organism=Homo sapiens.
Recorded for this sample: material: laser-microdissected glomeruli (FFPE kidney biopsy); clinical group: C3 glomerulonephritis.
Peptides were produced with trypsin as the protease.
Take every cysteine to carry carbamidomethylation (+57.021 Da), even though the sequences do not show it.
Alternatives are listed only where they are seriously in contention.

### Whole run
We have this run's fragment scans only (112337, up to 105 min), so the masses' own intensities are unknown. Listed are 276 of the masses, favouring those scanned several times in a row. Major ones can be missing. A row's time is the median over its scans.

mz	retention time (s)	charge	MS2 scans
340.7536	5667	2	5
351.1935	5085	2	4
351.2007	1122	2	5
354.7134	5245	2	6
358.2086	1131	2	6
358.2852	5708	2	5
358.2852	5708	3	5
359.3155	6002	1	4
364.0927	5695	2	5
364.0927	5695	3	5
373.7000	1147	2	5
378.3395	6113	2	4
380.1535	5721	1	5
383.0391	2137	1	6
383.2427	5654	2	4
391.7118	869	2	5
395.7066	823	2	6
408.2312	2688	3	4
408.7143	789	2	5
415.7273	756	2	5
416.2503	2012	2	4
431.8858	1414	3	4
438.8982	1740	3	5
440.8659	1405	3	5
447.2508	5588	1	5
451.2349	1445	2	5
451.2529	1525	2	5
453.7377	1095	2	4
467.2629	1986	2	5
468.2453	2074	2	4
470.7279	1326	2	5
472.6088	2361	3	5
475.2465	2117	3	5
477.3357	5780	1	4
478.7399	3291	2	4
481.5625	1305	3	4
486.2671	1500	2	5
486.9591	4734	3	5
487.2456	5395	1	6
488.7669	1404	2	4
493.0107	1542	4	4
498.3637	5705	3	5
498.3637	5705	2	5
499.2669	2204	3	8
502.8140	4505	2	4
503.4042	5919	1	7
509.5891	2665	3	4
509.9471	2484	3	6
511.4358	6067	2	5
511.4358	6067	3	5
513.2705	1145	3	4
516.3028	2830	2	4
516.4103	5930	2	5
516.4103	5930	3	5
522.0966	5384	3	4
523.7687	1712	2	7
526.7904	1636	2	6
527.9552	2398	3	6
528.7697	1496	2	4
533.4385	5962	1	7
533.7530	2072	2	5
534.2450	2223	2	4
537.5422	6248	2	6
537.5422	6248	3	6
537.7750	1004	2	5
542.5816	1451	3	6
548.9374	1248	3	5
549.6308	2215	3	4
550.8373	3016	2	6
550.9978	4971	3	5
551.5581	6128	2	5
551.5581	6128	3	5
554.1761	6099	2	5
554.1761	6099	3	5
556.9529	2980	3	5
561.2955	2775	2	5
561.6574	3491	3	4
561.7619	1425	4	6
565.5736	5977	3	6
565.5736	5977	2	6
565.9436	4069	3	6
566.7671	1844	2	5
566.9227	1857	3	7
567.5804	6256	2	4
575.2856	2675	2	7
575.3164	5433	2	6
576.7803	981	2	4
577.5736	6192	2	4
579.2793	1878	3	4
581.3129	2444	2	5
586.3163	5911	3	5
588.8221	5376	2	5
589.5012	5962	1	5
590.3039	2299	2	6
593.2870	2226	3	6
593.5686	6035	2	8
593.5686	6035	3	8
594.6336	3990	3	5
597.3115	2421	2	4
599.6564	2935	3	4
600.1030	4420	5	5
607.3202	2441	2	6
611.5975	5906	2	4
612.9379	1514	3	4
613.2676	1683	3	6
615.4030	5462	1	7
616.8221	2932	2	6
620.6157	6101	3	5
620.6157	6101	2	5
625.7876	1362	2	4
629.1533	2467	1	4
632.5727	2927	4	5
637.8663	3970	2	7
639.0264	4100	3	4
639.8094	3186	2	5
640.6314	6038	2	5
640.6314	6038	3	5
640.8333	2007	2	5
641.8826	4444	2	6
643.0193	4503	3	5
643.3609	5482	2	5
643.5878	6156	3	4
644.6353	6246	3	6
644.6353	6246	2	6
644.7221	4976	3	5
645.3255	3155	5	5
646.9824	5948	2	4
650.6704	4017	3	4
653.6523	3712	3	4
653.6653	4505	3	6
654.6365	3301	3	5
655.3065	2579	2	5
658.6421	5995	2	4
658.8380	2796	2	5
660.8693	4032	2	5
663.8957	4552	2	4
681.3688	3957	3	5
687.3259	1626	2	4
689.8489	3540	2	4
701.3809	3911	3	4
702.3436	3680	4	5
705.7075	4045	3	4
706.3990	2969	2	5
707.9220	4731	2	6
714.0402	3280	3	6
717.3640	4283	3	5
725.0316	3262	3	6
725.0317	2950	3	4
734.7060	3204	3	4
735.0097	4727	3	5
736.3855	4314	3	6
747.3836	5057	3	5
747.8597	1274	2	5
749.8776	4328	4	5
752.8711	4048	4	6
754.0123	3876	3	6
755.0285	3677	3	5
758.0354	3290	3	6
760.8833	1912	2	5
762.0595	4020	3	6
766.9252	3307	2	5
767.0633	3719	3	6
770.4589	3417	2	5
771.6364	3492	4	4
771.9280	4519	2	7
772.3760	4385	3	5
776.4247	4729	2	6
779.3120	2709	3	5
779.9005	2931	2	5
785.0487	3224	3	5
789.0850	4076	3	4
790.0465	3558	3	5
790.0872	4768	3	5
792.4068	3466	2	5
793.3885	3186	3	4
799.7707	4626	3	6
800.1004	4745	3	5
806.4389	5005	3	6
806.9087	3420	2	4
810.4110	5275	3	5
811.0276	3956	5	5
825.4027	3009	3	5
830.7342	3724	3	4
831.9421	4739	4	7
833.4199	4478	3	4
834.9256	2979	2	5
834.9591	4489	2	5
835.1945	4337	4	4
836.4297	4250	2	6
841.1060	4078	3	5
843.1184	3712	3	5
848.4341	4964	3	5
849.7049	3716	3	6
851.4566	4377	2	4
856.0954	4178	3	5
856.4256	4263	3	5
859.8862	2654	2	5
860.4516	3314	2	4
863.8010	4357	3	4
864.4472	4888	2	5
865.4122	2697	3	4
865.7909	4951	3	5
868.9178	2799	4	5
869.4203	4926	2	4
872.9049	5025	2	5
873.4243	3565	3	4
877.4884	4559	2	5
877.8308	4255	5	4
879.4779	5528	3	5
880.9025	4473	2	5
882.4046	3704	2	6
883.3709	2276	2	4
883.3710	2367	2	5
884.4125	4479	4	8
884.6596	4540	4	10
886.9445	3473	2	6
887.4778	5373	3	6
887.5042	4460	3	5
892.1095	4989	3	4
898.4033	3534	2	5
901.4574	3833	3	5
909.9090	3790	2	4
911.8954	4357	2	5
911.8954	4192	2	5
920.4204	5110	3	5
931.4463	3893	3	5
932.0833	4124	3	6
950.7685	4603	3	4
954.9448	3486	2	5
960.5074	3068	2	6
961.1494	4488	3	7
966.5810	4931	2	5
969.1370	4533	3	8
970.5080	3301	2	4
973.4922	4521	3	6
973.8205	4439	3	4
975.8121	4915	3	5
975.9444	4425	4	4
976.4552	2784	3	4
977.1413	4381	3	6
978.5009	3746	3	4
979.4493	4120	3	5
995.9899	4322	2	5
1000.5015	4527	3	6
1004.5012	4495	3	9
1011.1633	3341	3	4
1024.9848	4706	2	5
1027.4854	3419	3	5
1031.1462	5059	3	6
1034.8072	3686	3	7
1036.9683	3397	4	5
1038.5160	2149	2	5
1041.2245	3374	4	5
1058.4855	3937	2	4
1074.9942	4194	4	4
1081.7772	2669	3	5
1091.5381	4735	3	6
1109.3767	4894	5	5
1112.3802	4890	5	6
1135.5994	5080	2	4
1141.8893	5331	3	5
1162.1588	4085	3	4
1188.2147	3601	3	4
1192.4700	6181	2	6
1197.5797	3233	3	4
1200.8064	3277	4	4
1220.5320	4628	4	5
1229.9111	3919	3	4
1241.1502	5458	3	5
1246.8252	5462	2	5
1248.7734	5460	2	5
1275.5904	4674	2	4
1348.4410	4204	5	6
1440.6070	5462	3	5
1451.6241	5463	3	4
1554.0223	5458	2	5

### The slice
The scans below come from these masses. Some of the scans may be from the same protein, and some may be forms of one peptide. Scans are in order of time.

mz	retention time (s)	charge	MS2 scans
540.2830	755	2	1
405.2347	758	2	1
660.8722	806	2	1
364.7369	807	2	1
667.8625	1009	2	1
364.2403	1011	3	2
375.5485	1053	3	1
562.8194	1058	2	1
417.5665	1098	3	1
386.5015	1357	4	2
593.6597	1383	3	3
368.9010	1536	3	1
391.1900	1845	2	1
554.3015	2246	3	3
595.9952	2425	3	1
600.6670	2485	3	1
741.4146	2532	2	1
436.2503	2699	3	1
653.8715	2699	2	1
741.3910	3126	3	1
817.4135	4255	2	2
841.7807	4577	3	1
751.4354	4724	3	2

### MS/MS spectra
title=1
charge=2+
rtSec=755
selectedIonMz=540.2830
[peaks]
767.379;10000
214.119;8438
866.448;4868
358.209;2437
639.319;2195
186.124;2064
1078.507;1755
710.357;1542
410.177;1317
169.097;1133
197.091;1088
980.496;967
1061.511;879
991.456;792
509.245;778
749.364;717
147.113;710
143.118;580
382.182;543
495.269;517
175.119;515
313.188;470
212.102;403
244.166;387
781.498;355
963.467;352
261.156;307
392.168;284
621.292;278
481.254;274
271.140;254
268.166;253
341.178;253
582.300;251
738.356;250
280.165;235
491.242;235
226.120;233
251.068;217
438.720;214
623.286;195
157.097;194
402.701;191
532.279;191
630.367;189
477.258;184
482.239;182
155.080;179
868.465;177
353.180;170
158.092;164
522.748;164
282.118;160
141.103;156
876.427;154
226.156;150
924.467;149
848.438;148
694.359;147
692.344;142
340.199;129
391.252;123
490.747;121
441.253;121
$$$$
First choice: VNVGAGSHPNK
Probability correct: 0.99
Peaks accounted for: y1 = 147.11, y2 = 261.16, y3 = 358.21, y4 = 495.27, y5 = 582.30, y6 = 639.32, y7 = 710.36, y8 = 767.38, y9 = 866.45, y10 = 980.50, y10++ = 490.75, b2 = 214.12, b3 = 313.19, y3-H2O = 340.20, y3-NH3 = 341.18, y4-H2O = 477.26, y7-H2O = 692.34, y8-H2O = 749.36, y9-H2O = 848.44, y10-NH3 = 963.47, y10-NH3++ = 482.24, b2-NH3 = 197.09, b4-NH3 = 353.18, a2 = 186.12, int VG = 157.10, int PN = 212.10, int NVG = 271.14, int GSH = 282.12

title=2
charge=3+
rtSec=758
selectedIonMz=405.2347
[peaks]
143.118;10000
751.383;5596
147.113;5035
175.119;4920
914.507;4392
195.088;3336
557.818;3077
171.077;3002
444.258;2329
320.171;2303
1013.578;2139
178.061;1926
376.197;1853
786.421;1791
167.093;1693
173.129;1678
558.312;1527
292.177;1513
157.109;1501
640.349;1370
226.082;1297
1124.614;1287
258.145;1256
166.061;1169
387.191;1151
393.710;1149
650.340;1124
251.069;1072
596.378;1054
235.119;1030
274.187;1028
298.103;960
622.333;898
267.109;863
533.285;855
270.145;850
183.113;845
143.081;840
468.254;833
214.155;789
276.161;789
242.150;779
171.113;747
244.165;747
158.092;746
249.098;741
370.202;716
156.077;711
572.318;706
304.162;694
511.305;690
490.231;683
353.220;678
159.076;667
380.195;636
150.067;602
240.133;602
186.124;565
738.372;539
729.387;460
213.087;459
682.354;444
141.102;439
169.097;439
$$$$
First choice: VTVKGPK(me)GEER
Probability correct: 0.80
Peaks accounted for: y1 = 175.12, y2 = 304.16, y4 = 490.23, y6 = 729.39, y7 = 786.42, y7++ = 393.71, y8 = 914.51, y9 = 1013.58, y10++ = 557.82, y1-H2O = 157.11, y1-NH3 = 158.09, b2-H2O = 183.11, a2 = 173.13

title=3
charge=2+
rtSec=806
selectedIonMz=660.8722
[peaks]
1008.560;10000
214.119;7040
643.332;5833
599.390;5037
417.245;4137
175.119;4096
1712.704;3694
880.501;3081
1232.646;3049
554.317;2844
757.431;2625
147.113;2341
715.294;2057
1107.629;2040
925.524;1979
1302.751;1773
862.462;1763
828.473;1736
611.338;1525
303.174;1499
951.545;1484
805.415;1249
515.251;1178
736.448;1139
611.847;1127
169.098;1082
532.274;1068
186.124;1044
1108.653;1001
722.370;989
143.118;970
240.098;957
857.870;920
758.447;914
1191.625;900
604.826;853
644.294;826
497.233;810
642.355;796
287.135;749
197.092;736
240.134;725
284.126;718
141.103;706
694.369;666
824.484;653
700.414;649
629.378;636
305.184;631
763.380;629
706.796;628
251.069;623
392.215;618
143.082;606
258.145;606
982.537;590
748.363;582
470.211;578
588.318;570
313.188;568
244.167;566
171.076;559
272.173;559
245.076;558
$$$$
Relative to scan 1, this peptide measures about 241.18 Da heavier. Recurring here: scan 1's b2, b3 and y1. Shifted by that mass: that scan's y3 to 599.39 (y5 here), y4 to 736.45 (y6 here), y6 to 880.50 (y8 here), y7 to 951.55 (y9 here), y8 to 1008.56 (y10 here).
First choice: VNVGAGSHPNK(me)VK
Probability correct: 0.80
Peaks accounted for: y1 = 147.11, y5 = 599.39, y6 = 736.45, y8 = 880.50, y9 = 951.55, y10 = 1008.56, y11 = 1107.63, y11++ = 554.32, y12++ = 611.34, b2 = 214.12, b3 = 313.19, b2-NH3 = 197.09, a2 = 186.12

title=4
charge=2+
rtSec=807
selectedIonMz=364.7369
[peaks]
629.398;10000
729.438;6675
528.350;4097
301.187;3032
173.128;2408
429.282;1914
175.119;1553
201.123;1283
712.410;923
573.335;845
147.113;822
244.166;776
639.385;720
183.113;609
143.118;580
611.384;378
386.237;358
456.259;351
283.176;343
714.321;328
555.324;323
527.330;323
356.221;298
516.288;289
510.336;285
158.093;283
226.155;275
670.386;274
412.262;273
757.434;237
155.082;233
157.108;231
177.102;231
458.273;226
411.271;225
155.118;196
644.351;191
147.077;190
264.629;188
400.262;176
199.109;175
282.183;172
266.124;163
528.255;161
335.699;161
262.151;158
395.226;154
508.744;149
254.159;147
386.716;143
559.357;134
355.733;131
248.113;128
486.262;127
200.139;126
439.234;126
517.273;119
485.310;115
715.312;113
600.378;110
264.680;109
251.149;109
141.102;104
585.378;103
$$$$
First choice: VTVKGPK
Probability correct: 0.99
Peaks accounted for: y1 = 147.11, y2 = 244.17, y3 = 301.19, y4 = 429.28, y5 = 528.35, y5++ = 264.68, y6 = 629.40, b2 = 201.12, b5 = 485.31, y2-H2O = 226.16, y3-H2O = 283.18, y4-H2O = 411.27, y6-H2O = 611.38, b2-H2O = 183.11, b3-H2O = 282.18, a2 = 173.13, parent-H2O++ = 355.73, parent-NH3++ = 356.22, int GP = 155.08, int TVKG = 386.24

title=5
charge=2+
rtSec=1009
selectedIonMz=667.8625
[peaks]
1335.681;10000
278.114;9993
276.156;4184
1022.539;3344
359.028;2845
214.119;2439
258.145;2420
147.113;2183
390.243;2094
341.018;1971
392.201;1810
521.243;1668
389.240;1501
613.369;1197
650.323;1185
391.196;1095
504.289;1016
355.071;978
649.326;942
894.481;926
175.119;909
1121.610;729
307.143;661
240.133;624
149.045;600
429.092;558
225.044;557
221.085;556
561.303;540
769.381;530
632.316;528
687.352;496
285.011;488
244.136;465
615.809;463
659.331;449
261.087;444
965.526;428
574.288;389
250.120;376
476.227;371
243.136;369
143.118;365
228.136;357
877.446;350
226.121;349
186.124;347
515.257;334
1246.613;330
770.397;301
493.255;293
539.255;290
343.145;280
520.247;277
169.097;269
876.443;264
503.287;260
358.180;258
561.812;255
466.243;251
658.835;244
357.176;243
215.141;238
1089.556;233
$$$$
Compared with scan 1, this peptide measures about 255.16 Da heavier. Recurring here: scan 1's b2 and y1. Shifted by that mass: scan 1's y3 to 613.37 (y5 here), y6 to 894.48 (y8 here), y7 to 965.53 (y9 here), y8 to 1022.54 (y10 here), y9 to 1121.61 (y11 here).
First choice: VNVGAGSHPNK(fo)VK
Probability correct: 0.85
Peaks accounted for: y1 = 147.11, y5 = 613.37, y8 = 894.48, y9 = 965.53, y10 = 1022.54, y11 = 1121.61, y11++ = 561.30, b2 = 214.12, b11 = 1089.56, y8-NH3 = 877.45, a2 = 186.12

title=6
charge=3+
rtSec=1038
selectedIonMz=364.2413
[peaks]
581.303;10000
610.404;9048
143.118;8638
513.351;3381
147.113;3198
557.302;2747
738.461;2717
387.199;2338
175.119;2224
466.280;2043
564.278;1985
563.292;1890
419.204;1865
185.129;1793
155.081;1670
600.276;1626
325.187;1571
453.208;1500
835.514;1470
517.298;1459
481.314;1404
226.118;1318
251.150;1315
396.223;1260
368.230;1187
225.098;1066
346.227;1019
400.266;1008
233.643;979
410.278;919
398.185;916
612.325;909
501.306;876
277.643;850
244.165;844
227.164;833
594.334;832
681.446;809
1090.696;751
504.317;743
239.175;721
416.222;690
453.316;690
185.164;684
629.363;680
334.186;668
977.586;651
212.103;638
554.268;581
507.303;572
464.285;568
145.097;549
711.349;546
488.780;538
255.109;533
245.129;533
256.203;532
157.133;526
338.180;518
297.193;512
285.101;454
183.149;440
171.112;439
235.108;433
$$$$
First choice: LK(me)PGAPLRPK
Probability correct: 0.85
Peaks accounted for: y1 = 147.11, y2 = 244.17, y3 = 400.27, y4 = 513.35, y5 = 610.40, y6 = 681.45, y7 = 738.46, y8 = 835.51, b2 = 256.20, b4 = 410.28, b5 = 481.31, b7++ = 346.23, y5-NH3++ = 297.19, b2-NH3 = 239.18, b5-NH3 = 464.29, a5 = 453.32, int PGA = 226.12, int K(me)PGA = 368.23

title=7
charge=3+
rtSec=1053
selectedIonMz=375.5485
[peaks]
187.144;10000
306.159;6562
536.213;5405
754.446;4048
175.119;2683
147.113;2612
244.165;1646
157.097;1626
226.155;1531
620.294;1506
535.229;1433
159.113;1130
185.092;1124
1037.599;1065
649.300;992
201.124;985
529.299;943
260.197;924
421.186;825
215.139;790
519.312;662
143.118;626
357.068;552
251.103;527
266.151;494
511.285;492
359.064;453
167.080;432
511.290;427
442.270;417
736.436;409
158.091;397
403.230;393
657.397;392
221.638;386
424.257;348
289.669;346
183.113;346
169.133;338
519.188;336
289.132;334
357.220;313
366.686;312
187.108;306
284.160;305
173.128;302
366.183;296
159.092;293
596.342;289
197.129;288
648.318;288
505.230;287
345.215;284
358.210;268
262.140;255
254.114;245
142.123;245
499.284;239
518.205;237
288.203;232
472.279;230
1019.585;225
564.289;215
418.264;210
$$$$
First choice: SPSVPKSPTPK
Probability correct: 0.99
Peaks accounted for: y1 = 147.11, y2 = 244.17, y3 = 345.22, y4 = 442.27, y4++ = 221.64, y5 = 529.30, y6 = 657.40, y7 = 754.45, y10 = 1037.60, y10++ = 519.31, b2 = 185.09, b6 = 596.34, y2-H2O = 226.16, y4-H2O = 424.26, y5-H2O = 511.29, y7-H2O = 736.44, y10-H2O = 1019.59, b2-H2O = 167.08, b3-H2O = 254.11, b6-H2O++ = 289.67, a2 = 157.10, int PSV-H2O = 266.15, int PSV = 284.16

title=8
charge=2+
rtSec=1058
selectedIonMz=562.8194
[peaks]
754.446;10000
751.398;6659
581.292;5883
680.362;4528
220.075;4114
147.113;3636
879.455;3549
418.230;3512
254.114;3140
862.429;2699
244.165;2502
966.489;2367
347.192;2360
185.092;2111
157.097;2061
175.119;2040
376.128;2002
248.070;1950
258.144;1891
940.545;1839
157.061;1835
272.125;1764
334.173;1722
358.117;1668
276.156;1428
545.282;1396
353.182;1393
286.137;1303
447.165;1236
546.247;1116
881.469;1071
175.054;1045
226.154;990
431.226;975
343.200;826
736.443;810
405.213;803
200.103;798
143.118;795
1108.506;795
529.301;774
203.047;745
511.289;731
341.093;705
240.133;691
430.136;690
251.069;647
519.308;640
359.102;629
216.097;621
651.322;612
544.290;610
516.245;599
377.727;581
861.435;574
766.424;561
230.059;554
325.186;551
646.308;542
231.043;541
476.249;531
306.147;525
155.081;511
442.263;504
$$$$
Same neutral mass as scan 7, in a different charge state and at about the same time. Recurring here: that scan's b2, y1, y2, y4, y5, y7 and y10++.
First choice: SPSVPKSPTPK
Probability correct: 0.99
Peaks accounted for: y1 = 147.11, y2 = 244.17, y4 = 442.26, y5 = 529.30, y7 = 754.45, y7++ = 377.73, y9 = 940.55, y10++ = 519.31, b2 = 185.09, b3 = 272.13, b9 = 881.47, y2-H2O = 226.15, y5-H2O = 511.29, y7-H2O = 736.44, b3-H2O = 254.11, b4-H2O = 353.18, a2 = 157.10, int SPT = 286.14
Apparently also in the isolation window: CSQAVYAAEK, 2+, precursor 563.76. Ions: b2 = 248.07, y2 = 276.16, y3 = 347.19, b3 = 376.13, y4 = 418.23, b4 = 447.17, y5 = 581.29, y6 = 680.36, y7 = 751.40, y8 = 879.46, y9 = 966.49

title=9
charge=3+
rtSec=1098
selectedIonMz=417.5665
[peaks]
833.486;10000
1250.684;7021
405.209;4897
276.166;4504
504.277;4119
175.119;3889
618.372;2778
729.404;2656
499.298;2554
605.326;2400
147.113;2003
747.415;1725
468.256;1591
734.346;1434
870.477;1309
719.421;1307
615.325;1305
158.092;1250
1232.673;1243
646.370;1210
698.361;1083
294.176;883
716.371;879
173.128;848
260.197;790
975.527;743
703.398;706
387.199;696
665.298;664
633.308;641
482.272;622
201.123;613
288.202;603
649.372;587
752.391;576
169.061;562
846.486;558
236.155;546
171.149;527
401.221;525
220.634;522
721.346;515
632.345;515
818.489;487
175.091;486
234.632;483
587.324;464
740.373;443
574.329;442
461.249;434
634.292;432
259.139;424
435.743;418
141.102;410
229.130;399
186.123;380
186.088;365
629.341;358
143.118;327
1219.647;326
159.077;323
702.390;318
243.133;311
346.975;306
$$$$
First choice: K(me)RAEFTVETR
Probability correct: 0.85
Peaks accounted for: y1 = 175.12, y2 = 276.17, y3 = 405.21, y4 = 504.28, y5 = 605.33, y6 = 752.39, b4 = 499.30, b5 = 646.37, b6 = 747.42, b7 = 846.49, b8 = 975.53, y1-NH3 = 158.09, y2-NH3 = 259.14, y3-H2O = 387.20, b4-NH3 = 482.27, b5-NH3 = 629.34, b6-H2O = 729.40, a5 = 618.37, a6 = 719.42, a7 = 818.49, parent = 1250.68, int TV-CO = 173.13, int TV = 201.12

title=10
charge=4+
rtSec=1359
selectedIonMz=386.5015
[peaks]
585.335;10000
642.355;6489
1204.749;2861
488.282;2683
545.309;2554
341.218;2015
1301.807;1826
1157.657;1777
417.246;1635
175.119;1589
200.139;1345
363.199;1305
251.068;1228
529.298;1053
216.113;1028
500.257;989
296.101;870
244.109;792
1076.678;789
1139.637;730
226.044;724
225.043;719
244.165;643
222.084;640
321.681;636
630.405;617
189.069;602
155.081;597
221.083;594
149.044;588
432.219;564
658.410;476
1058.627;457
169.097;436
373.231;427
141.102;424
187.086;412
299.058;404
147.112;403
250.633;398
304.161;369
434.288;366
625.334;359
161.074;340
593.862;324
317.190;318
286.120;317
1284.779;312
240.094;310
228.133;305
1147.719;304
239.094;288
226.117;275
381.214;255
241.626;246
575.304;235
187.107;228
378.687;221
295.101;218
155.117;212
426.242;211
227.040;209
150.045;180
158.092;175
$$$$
First choice: LKPGAPLRPK(me)LNPK
Probability correct: 0.35
Next best: LKPGAPLR(me)PKLNPK (prob. 0.05)
The site of the modification is ambiguous.
Peaks accounted for, taking the likeliest candidate: y1 = 147.11, y2 = 244.17, y9 = 1076.68, y10 = 1147.72, y11 = 1204.75, y12 = 1301.81, y12-NH3 = 1284.78

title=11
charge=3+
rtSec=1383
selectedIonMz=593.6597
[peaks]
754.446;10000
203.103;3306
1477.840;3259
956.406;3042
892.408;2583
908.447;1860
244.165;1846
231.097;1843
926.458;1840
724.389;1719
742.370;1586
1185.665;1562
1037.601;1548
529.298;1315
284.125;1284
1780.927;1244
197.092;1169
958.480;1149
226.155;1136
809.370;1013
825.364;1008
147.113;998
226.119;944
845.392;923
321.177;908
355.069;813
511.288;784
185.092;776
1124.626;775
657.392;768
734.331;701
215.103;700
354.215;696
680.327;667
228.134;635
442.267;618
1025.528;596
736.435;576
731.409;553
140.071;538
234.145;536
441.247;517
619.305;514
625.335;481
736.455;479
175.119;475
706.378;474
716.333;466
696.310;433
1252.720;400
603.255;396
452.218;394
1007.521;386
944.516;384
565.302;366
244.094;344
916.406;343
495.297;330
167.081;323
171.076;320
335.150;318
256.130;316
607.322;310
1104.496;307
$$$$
Compared with scan 8, this peptide measures about 654.33 Da heavier. Recurring here: that scan's y1, y2, y4, y5 and y7. Shifted by that mass: that scan's b3 to 926.46 (b9 here).
First choice: (ac)-ATSPQKSPSVPKSPTPK
Probability correct: 0.99
Peaks accounted for: y1 = 147.11, y2 = 244.17, y4 = 442.27, y5 = 529.30, y6 = 657.39, y7 = 754.45, y10 = 1037.60, y11 = 1124.63, y12 = 1252.72, y14 = 1477.84, b2 = 215.10, b7 = 742.37, b9 = 926.46, b10 = 1025.53, y2-H2O = 226.16, y5-H2O = 511.29, y7-H2O = 736.44, b2-H2O = 197.09, b3-H2O = 284.13, b9-H2O = 908.45, b10-H2O = 1007.52, int SP-H2O = 167.08, int SP = 185.09, int PQ = 226.12, int PQK = 354.22, int SPQK = 441.25, int PQKSPS = 625.34

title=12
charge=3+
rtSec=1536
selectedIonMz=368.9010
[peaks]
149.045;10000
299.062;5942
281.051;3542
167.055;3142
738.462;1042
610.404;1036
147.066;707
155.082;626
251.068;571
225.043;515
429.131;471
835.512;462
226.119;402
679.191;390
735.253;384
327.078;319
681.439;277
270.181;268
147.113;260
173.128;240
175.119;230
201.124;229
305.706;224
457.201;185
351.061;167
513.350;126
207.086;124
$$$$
First choice: LK(fo)PGAPLRPK
Probability correct: 0.30
Next best: (fo)-LKPGAPLRPK (prob. 0.10)
The site of the modification is ambiguous.
Peaks accounted for, taking the likeliest candidate: y1 = 147.11, y4 = 513.35, y5 = 610.40, y5++ = 305.71, y6 = 681.44, y7 = 738.46, y8 = 835.51, b2 = 270.18

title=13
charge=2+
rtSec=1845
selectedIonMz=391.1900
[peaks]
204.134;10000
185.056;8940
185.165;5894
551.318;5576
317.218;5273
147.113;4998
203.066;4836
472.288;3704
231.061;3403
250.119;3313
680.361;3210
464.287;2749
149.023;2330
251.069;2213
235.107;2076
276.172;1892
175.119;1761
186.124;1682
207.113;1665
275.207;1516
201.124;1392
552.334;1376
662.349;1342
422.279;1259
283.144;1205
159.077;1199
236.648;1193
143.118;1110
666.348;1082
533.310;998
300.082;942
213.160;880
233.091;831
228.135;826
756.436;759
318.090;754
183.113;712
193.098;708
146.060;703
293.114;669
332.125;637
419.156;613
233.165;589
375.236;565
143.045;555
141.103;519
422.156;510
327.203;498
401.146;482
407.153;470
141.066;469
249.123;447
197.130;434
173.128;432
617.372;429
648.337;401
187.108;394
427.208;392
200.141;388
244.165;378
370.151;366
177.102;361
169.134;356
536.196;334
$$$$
First choice: DDSFLGK
Probability correct: 0.99
Peaks accounted for: y1 = 147.11, y2 = 204.13, y3 = 317.22, y4 = 464.29, y5 = 551.32, y6 = 666.35, b2 = 231.06, b3 = 318.09, y2-H2O = 186.12, y2-NH3 = 187.11, y5-H2O = 533.31, y6-H2O = 648.34, b3-H2O = 300.08, a2 = 203.07

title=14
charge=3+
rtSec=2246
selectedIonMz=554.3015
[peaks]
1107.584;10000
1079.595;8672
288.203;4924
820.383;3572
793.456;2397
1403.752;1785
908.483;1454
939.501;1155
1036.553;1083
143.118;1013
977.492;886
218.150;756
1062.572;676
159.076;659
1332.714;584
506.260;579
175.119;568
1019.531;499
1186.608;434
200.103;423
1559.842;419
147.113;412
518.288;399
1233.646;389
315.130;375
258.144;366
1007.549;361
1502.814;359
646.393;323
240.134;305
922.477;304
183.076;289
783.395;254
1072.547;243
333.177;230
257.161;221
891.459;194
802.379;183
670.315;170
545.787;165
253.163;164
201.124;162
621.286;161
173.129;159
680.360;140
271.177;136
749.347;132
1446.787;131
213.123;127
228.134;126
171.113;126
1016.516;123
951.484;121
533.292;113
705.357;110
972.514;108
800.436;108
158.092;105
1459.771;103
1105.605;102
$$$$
First choice: TGVAVNK(me)PAEFTVDAK
Probability correct: 0.35
Peaks accounted for: y1 = 147.11, y2 = 218.15, y3 = 333.18, y5 = 533.29, y6 = 680.36, y9 = 977.49, y11 = 1233.65, y12 = 1332.71, y13 = 1403.75, y14 = 1502.81, y15 = 1559.84, b2 = 159.08, b3 = 258.14, y2-NH3 = 201.12, b3-H2O = 240.13

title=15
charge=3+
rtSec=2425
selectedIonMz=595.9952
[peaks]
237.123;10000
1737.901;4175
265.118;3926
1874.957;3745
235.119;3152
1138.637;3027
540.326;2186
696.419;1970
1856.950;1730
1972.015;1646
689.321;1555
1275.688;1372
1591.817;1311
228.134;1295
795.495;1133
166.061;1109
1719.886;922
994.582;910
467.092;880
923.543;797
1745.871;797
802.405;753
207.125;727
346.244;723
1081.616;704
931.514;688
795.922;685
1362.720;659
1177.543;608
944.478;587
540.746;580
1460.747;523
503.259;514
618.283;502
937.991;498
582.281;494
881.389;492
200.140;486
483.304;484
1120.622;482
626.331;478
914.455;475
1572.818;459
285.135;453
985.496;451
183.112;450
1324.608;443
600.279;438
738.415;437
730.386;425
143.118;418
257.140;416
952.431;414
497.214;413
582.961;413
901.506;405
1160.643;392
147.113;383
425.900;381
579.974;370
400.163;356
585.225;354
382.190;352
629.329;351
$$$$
First choice: LNVAEVTQSEIAQKQK
Probability correct: 0.90
Peaks accounted for: y1 = 147.11, y8 = 931.51, y10 = 1160.64, y13++ = 730.39, b2 = 228.13, a2 = 200.14

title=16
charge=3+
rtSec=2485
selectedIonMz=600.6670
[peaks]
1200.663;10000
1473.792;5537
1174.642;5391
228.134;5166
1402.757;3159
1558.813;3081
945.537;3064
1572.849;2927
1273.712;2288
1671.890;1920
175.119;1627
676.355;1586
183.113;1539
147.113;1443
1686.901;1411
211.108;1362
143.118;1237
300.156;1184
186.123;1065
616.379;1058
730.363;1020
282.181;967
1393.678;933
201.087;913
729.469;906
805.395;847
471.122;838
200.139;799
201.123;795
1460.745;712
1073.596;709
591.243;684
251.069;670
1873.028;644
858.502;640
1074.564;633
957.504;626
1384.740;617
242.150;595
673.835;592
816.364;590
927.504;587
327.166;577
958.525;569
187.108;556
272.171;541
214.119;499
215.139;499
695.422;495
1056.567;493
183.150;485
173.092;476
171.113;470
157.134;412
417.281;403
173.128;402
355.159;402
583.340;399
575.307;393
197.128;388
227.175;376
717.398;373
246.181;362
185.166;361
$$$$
Compared with scan 15, this peptide measures about 14.02 Da heavier. Shared peaks include scan 15's b2 and y1. Shifted by that mass: scan 15's y8 to 945.54, y10 to 1174.64.
First choice: LNVAEVTQSEIAQK(me)QK
Probability correct: 0.80
Next best: LNVAEVTQSEIAQKQK(me) (prob. 0.10)
The site of the modification is ambiguous.
Peaks accounted for, taking the likeliest candidate: y1 = 147.11, y3 = 417.28, y5 = 616.38, y6 = 729.47, y7 = 858.50, y8 = 945.54, y9 = 1073.60, y10 = 1174.64, y11 = 1273.71, y12 = 1402.76, y13 = 1473.79, y14 = 1572.85, y15 = 1686.90, b2 = 228.13, y9-NH3 = 1056.57, y12-H2O = 1384.74, b2-NH3 = 211.11, a2 = 200.14, int VA-CO = 143.12, int VA = 171.11, int AE-CO = 173.09, int VT-CO = 173.13, int VT-H2O = 183.11, int NV-CO = 186.12, int AE = 201.09, int VT = 201.12, int NV = 214.12, int VAE = 300.16

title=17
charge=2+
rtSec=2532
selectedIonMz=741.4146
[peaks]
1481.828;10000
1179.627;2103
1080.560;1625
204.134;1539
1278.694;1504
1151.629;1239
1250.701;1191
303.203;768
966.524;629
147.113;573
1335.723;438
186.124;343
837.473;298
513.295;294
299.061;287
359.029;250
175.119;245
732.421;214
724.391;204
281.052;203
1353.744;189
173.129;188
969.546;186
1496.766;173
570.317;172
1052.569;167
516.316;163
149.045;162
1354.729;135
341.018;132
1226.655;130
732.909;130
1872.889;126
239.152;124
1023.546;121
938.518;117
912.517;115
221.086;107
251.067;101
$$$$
First choice: VRAWGPGLEGGVVGK
Probability correct: 0.99
Peaks accounted for: y1 = 147.11, y2 = 204.13, y3 = 303.20, y6 = 516.32, y10 = 912.52, y11 = 969.55, y13 = 1226.66, b4 = 513.30, b5 = 570.32, b7 = 724.39, b8 = 837.47, b9 = 966.52, b10 = 1023.55, b11 = 1080.56, b12 = 1179.63, b13 = 1278.69, b14 = 1335.72, y2-H2O = 186.12, b2-NH3 = 239.15, a9 = 938.52, a11 = 1052.57, a12 = 1151.63, a13 = 1250.70, parent-H2O++ = 732.42, parent-NH3++ = 732.91, parent = 1481.83

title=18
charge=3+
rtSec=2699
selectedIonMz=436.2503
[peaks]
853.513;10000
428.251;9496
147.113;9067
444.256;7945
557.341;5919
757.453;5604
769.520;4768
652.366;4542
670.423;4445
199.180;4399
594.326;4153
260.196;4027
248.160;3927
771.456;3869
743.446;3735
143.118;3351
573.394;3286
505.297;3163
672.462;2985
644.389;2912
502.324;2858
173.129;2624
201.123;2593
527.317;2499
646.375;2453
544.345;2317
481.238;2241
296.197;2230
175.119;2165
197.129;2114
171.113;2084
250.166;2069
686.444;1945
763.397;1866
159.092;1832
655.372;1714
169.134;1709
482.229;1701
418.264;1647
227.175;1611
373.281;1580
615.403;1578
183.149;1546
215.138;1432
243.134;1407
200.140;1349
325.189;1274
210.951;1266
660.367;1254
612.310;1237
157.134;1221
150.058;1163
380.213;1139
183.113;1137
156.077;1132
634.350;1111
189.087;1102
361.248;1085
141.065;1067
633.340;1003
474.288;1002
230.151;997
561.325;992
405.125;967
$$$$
First choice: GK(me)LDVQFSGLTK
Probability correct: 0.85
Peaks accounted for: y1 = 147.11, y2 = 248.16, y3 = 361.25, y4 = 418.26, y5 = 505.30, y6 = 652.37, b2 = 200.14, b4 = 428.25, b5 = 527.32, b6 = 655.37, y2-H2O = 230.15, y4-NH3++ = 201.12, y6-H2O = 634.35, y7-NH3 = 763.40, b2-NH3 = 183.11, b3-NH3 = 296.20

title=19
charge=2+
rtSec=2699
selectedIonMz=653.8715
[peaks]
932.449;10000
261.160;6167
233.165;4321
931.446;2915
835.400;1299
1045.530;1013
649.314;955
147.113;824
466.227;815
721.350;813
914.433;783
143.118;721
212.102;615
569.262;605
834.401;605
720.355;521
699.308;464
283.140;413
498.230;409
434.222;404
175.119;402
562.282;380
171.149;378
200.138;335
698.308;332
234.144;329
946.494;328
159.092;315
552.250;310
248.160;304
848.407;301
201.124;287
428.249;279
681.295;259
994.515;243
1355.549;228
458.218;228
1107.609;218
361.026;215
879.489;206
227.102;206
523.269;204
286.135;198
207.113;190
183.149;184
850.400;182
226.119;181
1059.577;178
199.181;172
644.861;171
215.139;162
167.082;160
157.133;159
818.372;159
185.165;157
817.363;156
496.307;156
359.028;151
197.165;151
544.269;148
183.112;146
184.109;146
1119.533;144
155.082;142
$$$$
First choice: GK(me)LDVQFSGLTK
Probability correct: 0.40
Peaks accounted for: y1 = 147.11, y2 = 248.16, y8 = 879.49, y9 = 994.52, y10 = 1107.61, b2 = 200.14, b4 = 428.25, b9 = 946.49, b10 = 1059.58, b2-NH3 = 183.11, parent-H2O++ = 644.86

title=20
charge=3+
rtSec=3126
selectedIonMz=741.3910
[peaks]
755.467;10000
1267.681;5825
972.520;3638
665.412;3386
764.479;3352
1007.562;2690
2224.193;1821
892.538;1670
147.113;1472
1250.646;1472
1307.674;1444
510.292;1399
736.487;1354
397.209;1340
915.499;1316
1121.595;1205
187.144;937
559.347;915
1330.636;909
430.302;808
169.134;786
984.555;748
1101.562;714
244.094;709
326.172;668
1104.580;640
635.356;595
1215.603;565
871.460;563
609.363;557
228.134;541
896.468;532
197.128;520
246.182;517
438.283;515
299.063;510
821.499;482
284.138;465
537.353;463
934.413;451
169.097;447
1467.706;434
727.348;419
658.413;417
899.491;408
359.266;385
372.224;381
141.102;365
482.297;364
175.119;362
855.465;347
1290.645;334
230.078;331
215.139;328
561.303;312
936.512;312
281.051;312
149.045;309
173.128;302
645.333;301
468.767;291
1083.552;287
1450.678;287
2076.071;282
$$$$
First choice: APLRVQVQDNEGCPVEALVK
Probability correct: 0.99
Peaks accounted for: y1 = 147.11, y2 = 246.18, y3 = 359.27, y4 = 430.30, y5 = 559.35, y6 = 658.41, y7 = 755.47, y8 = 915.50, y9 = 972.52, y10 = 1101.56, y11 = 1215.60, y12 = 1330.64, b2 = 169.10, b4 = 438.28, b5 = 537.35, b6 = 665.41, b7 = 764.48, b8 = 892.54, b9 = 1007.56, b10 = 1121.60, b10++ = 561.30, b11 = 1250.65, b12 = 1307.67, b13 = 1467.71, b19 = 2076.07, y10-H2O = 1083.55, b10-NH3 = 1104.58, b12-NH3 = 1290.65, b12-H2O++ = 645.33, b13-NH3 = 1450.68, a2 = 141.10, a7 = 736.49, int PV-CO = 169.13, int PV = 197.13, int VQ = 228.13, int DN = 230.08, int QD = 244.09, int PVE = 326.17, int PVEA = 397.21, int PVEAL = 510.29, int PVEALV = 609.36
Apparently also in the isolation window: TIPWLEDRVPQK, 2+, precursor 741.41. Ions: b2 = 215.14, y3 = 372.22, y7 = 871.46, y8 = 984.56, y10 = 1267.68

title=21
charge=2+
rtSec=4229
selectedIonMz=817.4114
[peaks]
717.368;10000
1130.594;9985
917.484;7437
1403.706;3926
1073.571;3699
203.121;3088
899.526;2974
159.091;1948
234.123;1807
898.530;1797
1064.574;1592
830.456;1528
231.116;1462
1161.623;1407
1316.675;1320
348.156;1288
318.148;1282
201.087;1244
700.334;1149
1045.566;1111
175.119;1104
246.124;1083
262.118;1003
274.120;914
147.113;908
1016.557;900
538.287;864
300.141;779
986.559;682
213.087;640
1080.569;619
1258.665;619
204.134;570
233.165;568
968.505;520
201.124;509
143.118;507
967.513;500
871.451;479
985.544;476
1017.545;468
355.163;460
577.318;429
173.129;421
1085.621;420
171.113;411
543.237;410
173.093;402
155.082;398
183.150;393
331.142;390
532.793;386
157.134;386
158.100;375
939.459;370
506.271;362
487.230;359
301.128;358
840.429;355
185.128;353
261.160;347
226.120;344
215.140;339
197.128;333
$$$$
First choice: MVSWGGVSIPNSPFR
Probability correct: 0.99
Peaks accounted for: y1 = 175.12, y4 = 506.27, y6 = 717.37, y7 = 830.46, y8 = 917.48, y9 = 1016.56, y10 = 1073.57, y11 = 1130.59, y12 = 1316.68, y13 = 1403.71, b2 = 231.12, b3 = 318.15, y6-NH3 = 700.33, b3-H2O = 300.14, b5-H2O = 543.24, a2 = 203.12, int SI-CO = 173.13, int SI = 201.12, int SW-CO = 246.12, int SW = 274.12, int WGG = 301.13, int SWG = 331.14, Imm-W = 159.09

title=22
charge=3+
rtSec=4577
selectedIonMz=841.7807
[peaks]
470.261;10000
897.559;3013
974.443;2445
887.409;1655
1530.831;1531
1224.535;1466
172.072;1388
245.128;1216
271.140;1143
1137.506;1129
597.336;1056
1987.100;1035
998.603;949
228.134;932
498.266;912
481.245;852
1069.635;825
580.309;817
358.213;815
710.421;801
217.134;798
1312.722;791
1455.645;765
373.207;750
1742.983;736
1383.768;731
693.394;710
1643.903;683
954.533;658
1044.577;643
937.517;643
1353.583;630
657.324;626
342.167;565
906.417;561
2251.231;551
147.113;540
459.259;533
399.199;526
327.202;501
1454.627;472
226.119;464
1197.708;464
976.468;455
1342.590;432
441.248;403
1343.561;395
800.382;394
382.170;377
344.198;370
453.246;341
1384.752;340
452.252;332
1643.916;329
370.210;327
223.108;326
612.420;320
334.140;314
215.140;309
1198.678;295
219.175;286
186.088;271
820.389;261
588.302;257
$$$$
First choice: GAGSYTIMVLFADQATPTSPIRVK
Probability correct: 0.99
Peaks accounted for: y1 = 147.11, y5 = 612.42, y8 = 897.56, y9 = 998.60, y10 = 1069.64, y11 = 1197.71, y12 = 1312.72, y13 = 1383.77, y14 = 1530.83, y15 = 1643.92, y16 = 1742.98, y17++ = 937.52, y18 = 1987.10, y19++ = 1044.58, y20 = 2251.23, b3 = 186.09, int FAD = 334.14, int IMV = 344.20
Apparently also in the isolation window: GNVQVVIPFLTESYSSSQDPPEK, 3+, precursor 841.09. Ions: b2 = 172.07, b3 = 271.14, y3 = 373.21, b4 = 399.20, y4 = 470.26, b5 = 498.27, b6 = 597.34, b7 = 710.42, y7 = 800.38, y8 = 887.41, y9 = 974.44, y10 = 1137.51, y11 = 1224.54, y12 = 1353.58, b13 = 1384.75, y13 = 1454.63

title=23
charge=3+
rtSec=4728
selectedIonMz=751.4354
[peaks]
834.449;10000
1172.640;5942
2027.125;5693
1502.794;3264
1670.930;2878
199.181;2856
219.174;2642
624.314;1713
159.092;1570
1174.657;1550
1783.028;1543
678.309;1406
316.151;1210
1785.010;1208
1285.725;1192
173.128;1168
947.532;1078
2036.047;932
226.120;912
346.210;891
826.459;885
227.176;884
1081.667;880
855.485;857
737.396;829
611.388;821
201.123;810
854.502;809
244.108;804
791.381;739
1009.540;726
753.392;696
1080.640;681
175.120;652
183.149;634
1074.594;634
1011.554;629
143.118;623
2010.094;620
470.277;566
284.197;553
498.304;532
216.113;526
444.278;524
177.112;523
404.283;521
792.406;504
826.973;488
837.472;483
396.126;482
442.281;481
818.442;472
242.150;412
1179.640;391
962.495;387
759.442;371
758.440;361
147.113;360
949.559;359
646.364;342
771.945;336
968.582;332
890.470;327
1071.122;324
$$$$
First choice: LLGWIQNK(me)LPQLPITNFSR
Probability correct: 0.85
Peaks accounted for: y1 = 175.12, y5 = 624.31, y6 = 737.40, y7 = 834.45, y8 = 947.53, y10 = 1172.64, y11 = 1285.73, y15 = 1783.03, b2 = 227.18, b3 = 284.20, b4 = 470.28, b8-H2O = 949.56, a2 = 199.18, a4 = 442.28, int GW-CO = 216.11, int PQ = 226.12, int IQ = 242.15, int GW = 244.11, int IQNK(me) = 498.30, Imm-W = 159.09

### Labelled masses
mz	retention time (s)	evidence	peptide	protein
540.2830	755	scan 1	VNVGAGSHPNK	FLNA
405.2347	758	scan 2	VTVKGPK(me)GEER (uncertain)	FLNA, if the peptide is right
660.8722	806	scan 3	VNVGAGSHPNK(me)VK (uncertain)	FLNA, if the peptide is right
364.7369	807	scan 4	VTVKGPK	FLNA (or a close relative)
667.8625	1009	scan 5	VNVGAGSHPNK(fo)VK	FLNA
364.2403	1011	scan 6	LK(me)PGAPLRPK	FLNA
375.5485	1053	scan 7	SPSVPKSPTPK	PARVA
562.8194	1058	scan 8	SPSVPKSPTPK	PARVA
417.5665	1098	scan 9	K(me)RAEFTVETR	FLNA
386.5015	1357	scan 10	LKPGAPLRPK(me)LNPK (only a guess)	FLNA, if the peptide is right
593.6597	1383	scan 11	(ac)-ATSPQKSPSVPKSPTPK	PARVA
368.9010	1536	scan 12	LK(fo)PGAPLRPK (only a guess)	FLNA, if the peptide is right
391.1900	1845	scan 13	DDSFLGK	PARVA
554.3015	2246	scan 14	TGVAVNK(me)PAEFTVDAK (only a guess)	FLNA, if the peptide is right
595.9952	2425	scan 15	LNVAEVTQSEIAQKQK	PARVA
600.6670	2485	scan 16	LNVAEVTQSEIAQK(me)QK (site uncertain)	PARVA
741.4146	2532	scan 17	VRAWGPGLEGGVVGK	FLNA
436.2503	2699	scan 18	GK(me)LDVQFSGLTK	FLNA
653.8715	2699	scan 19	GK(me)LDVQFSGLTK (only a guess)	FLNA, if the peptide is right
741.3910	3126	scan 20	APLRVQVQDNEGCPVEALVK	FLNA
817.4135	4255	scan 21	MVSWGGVSIPNSPFR	FLNA
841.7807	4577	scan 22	GAGSYTIMVLFADQATPTSPIRVK	FLNA
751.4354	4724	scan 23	LLGWIQNK(me)LPQLPITNFSR	FLNA

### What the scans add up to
- Scans 1, 4, 5, 6, 9, 17, 18, 20, 21, 22 and 23: 11 peptides of Filamin-A (FLNA, P21333). These scans cover residues 172-190, 269-278, 300-309, 517-523, 579-593, 705-724, 746-773, 842-865 and 905-916 of its 2647 residues. 1 of the peptides could also come from a close relative. Scans 2, 3, 10, 12, 14 and 19 may belong here too.
- Scans 7, 8, 11, 13, 15 and 16: 4 peptides of Alpha-parvin (PARVA, Q9NVD7). These scans cover residues 2-18, 26-32 and 141-156 of its 372 residues.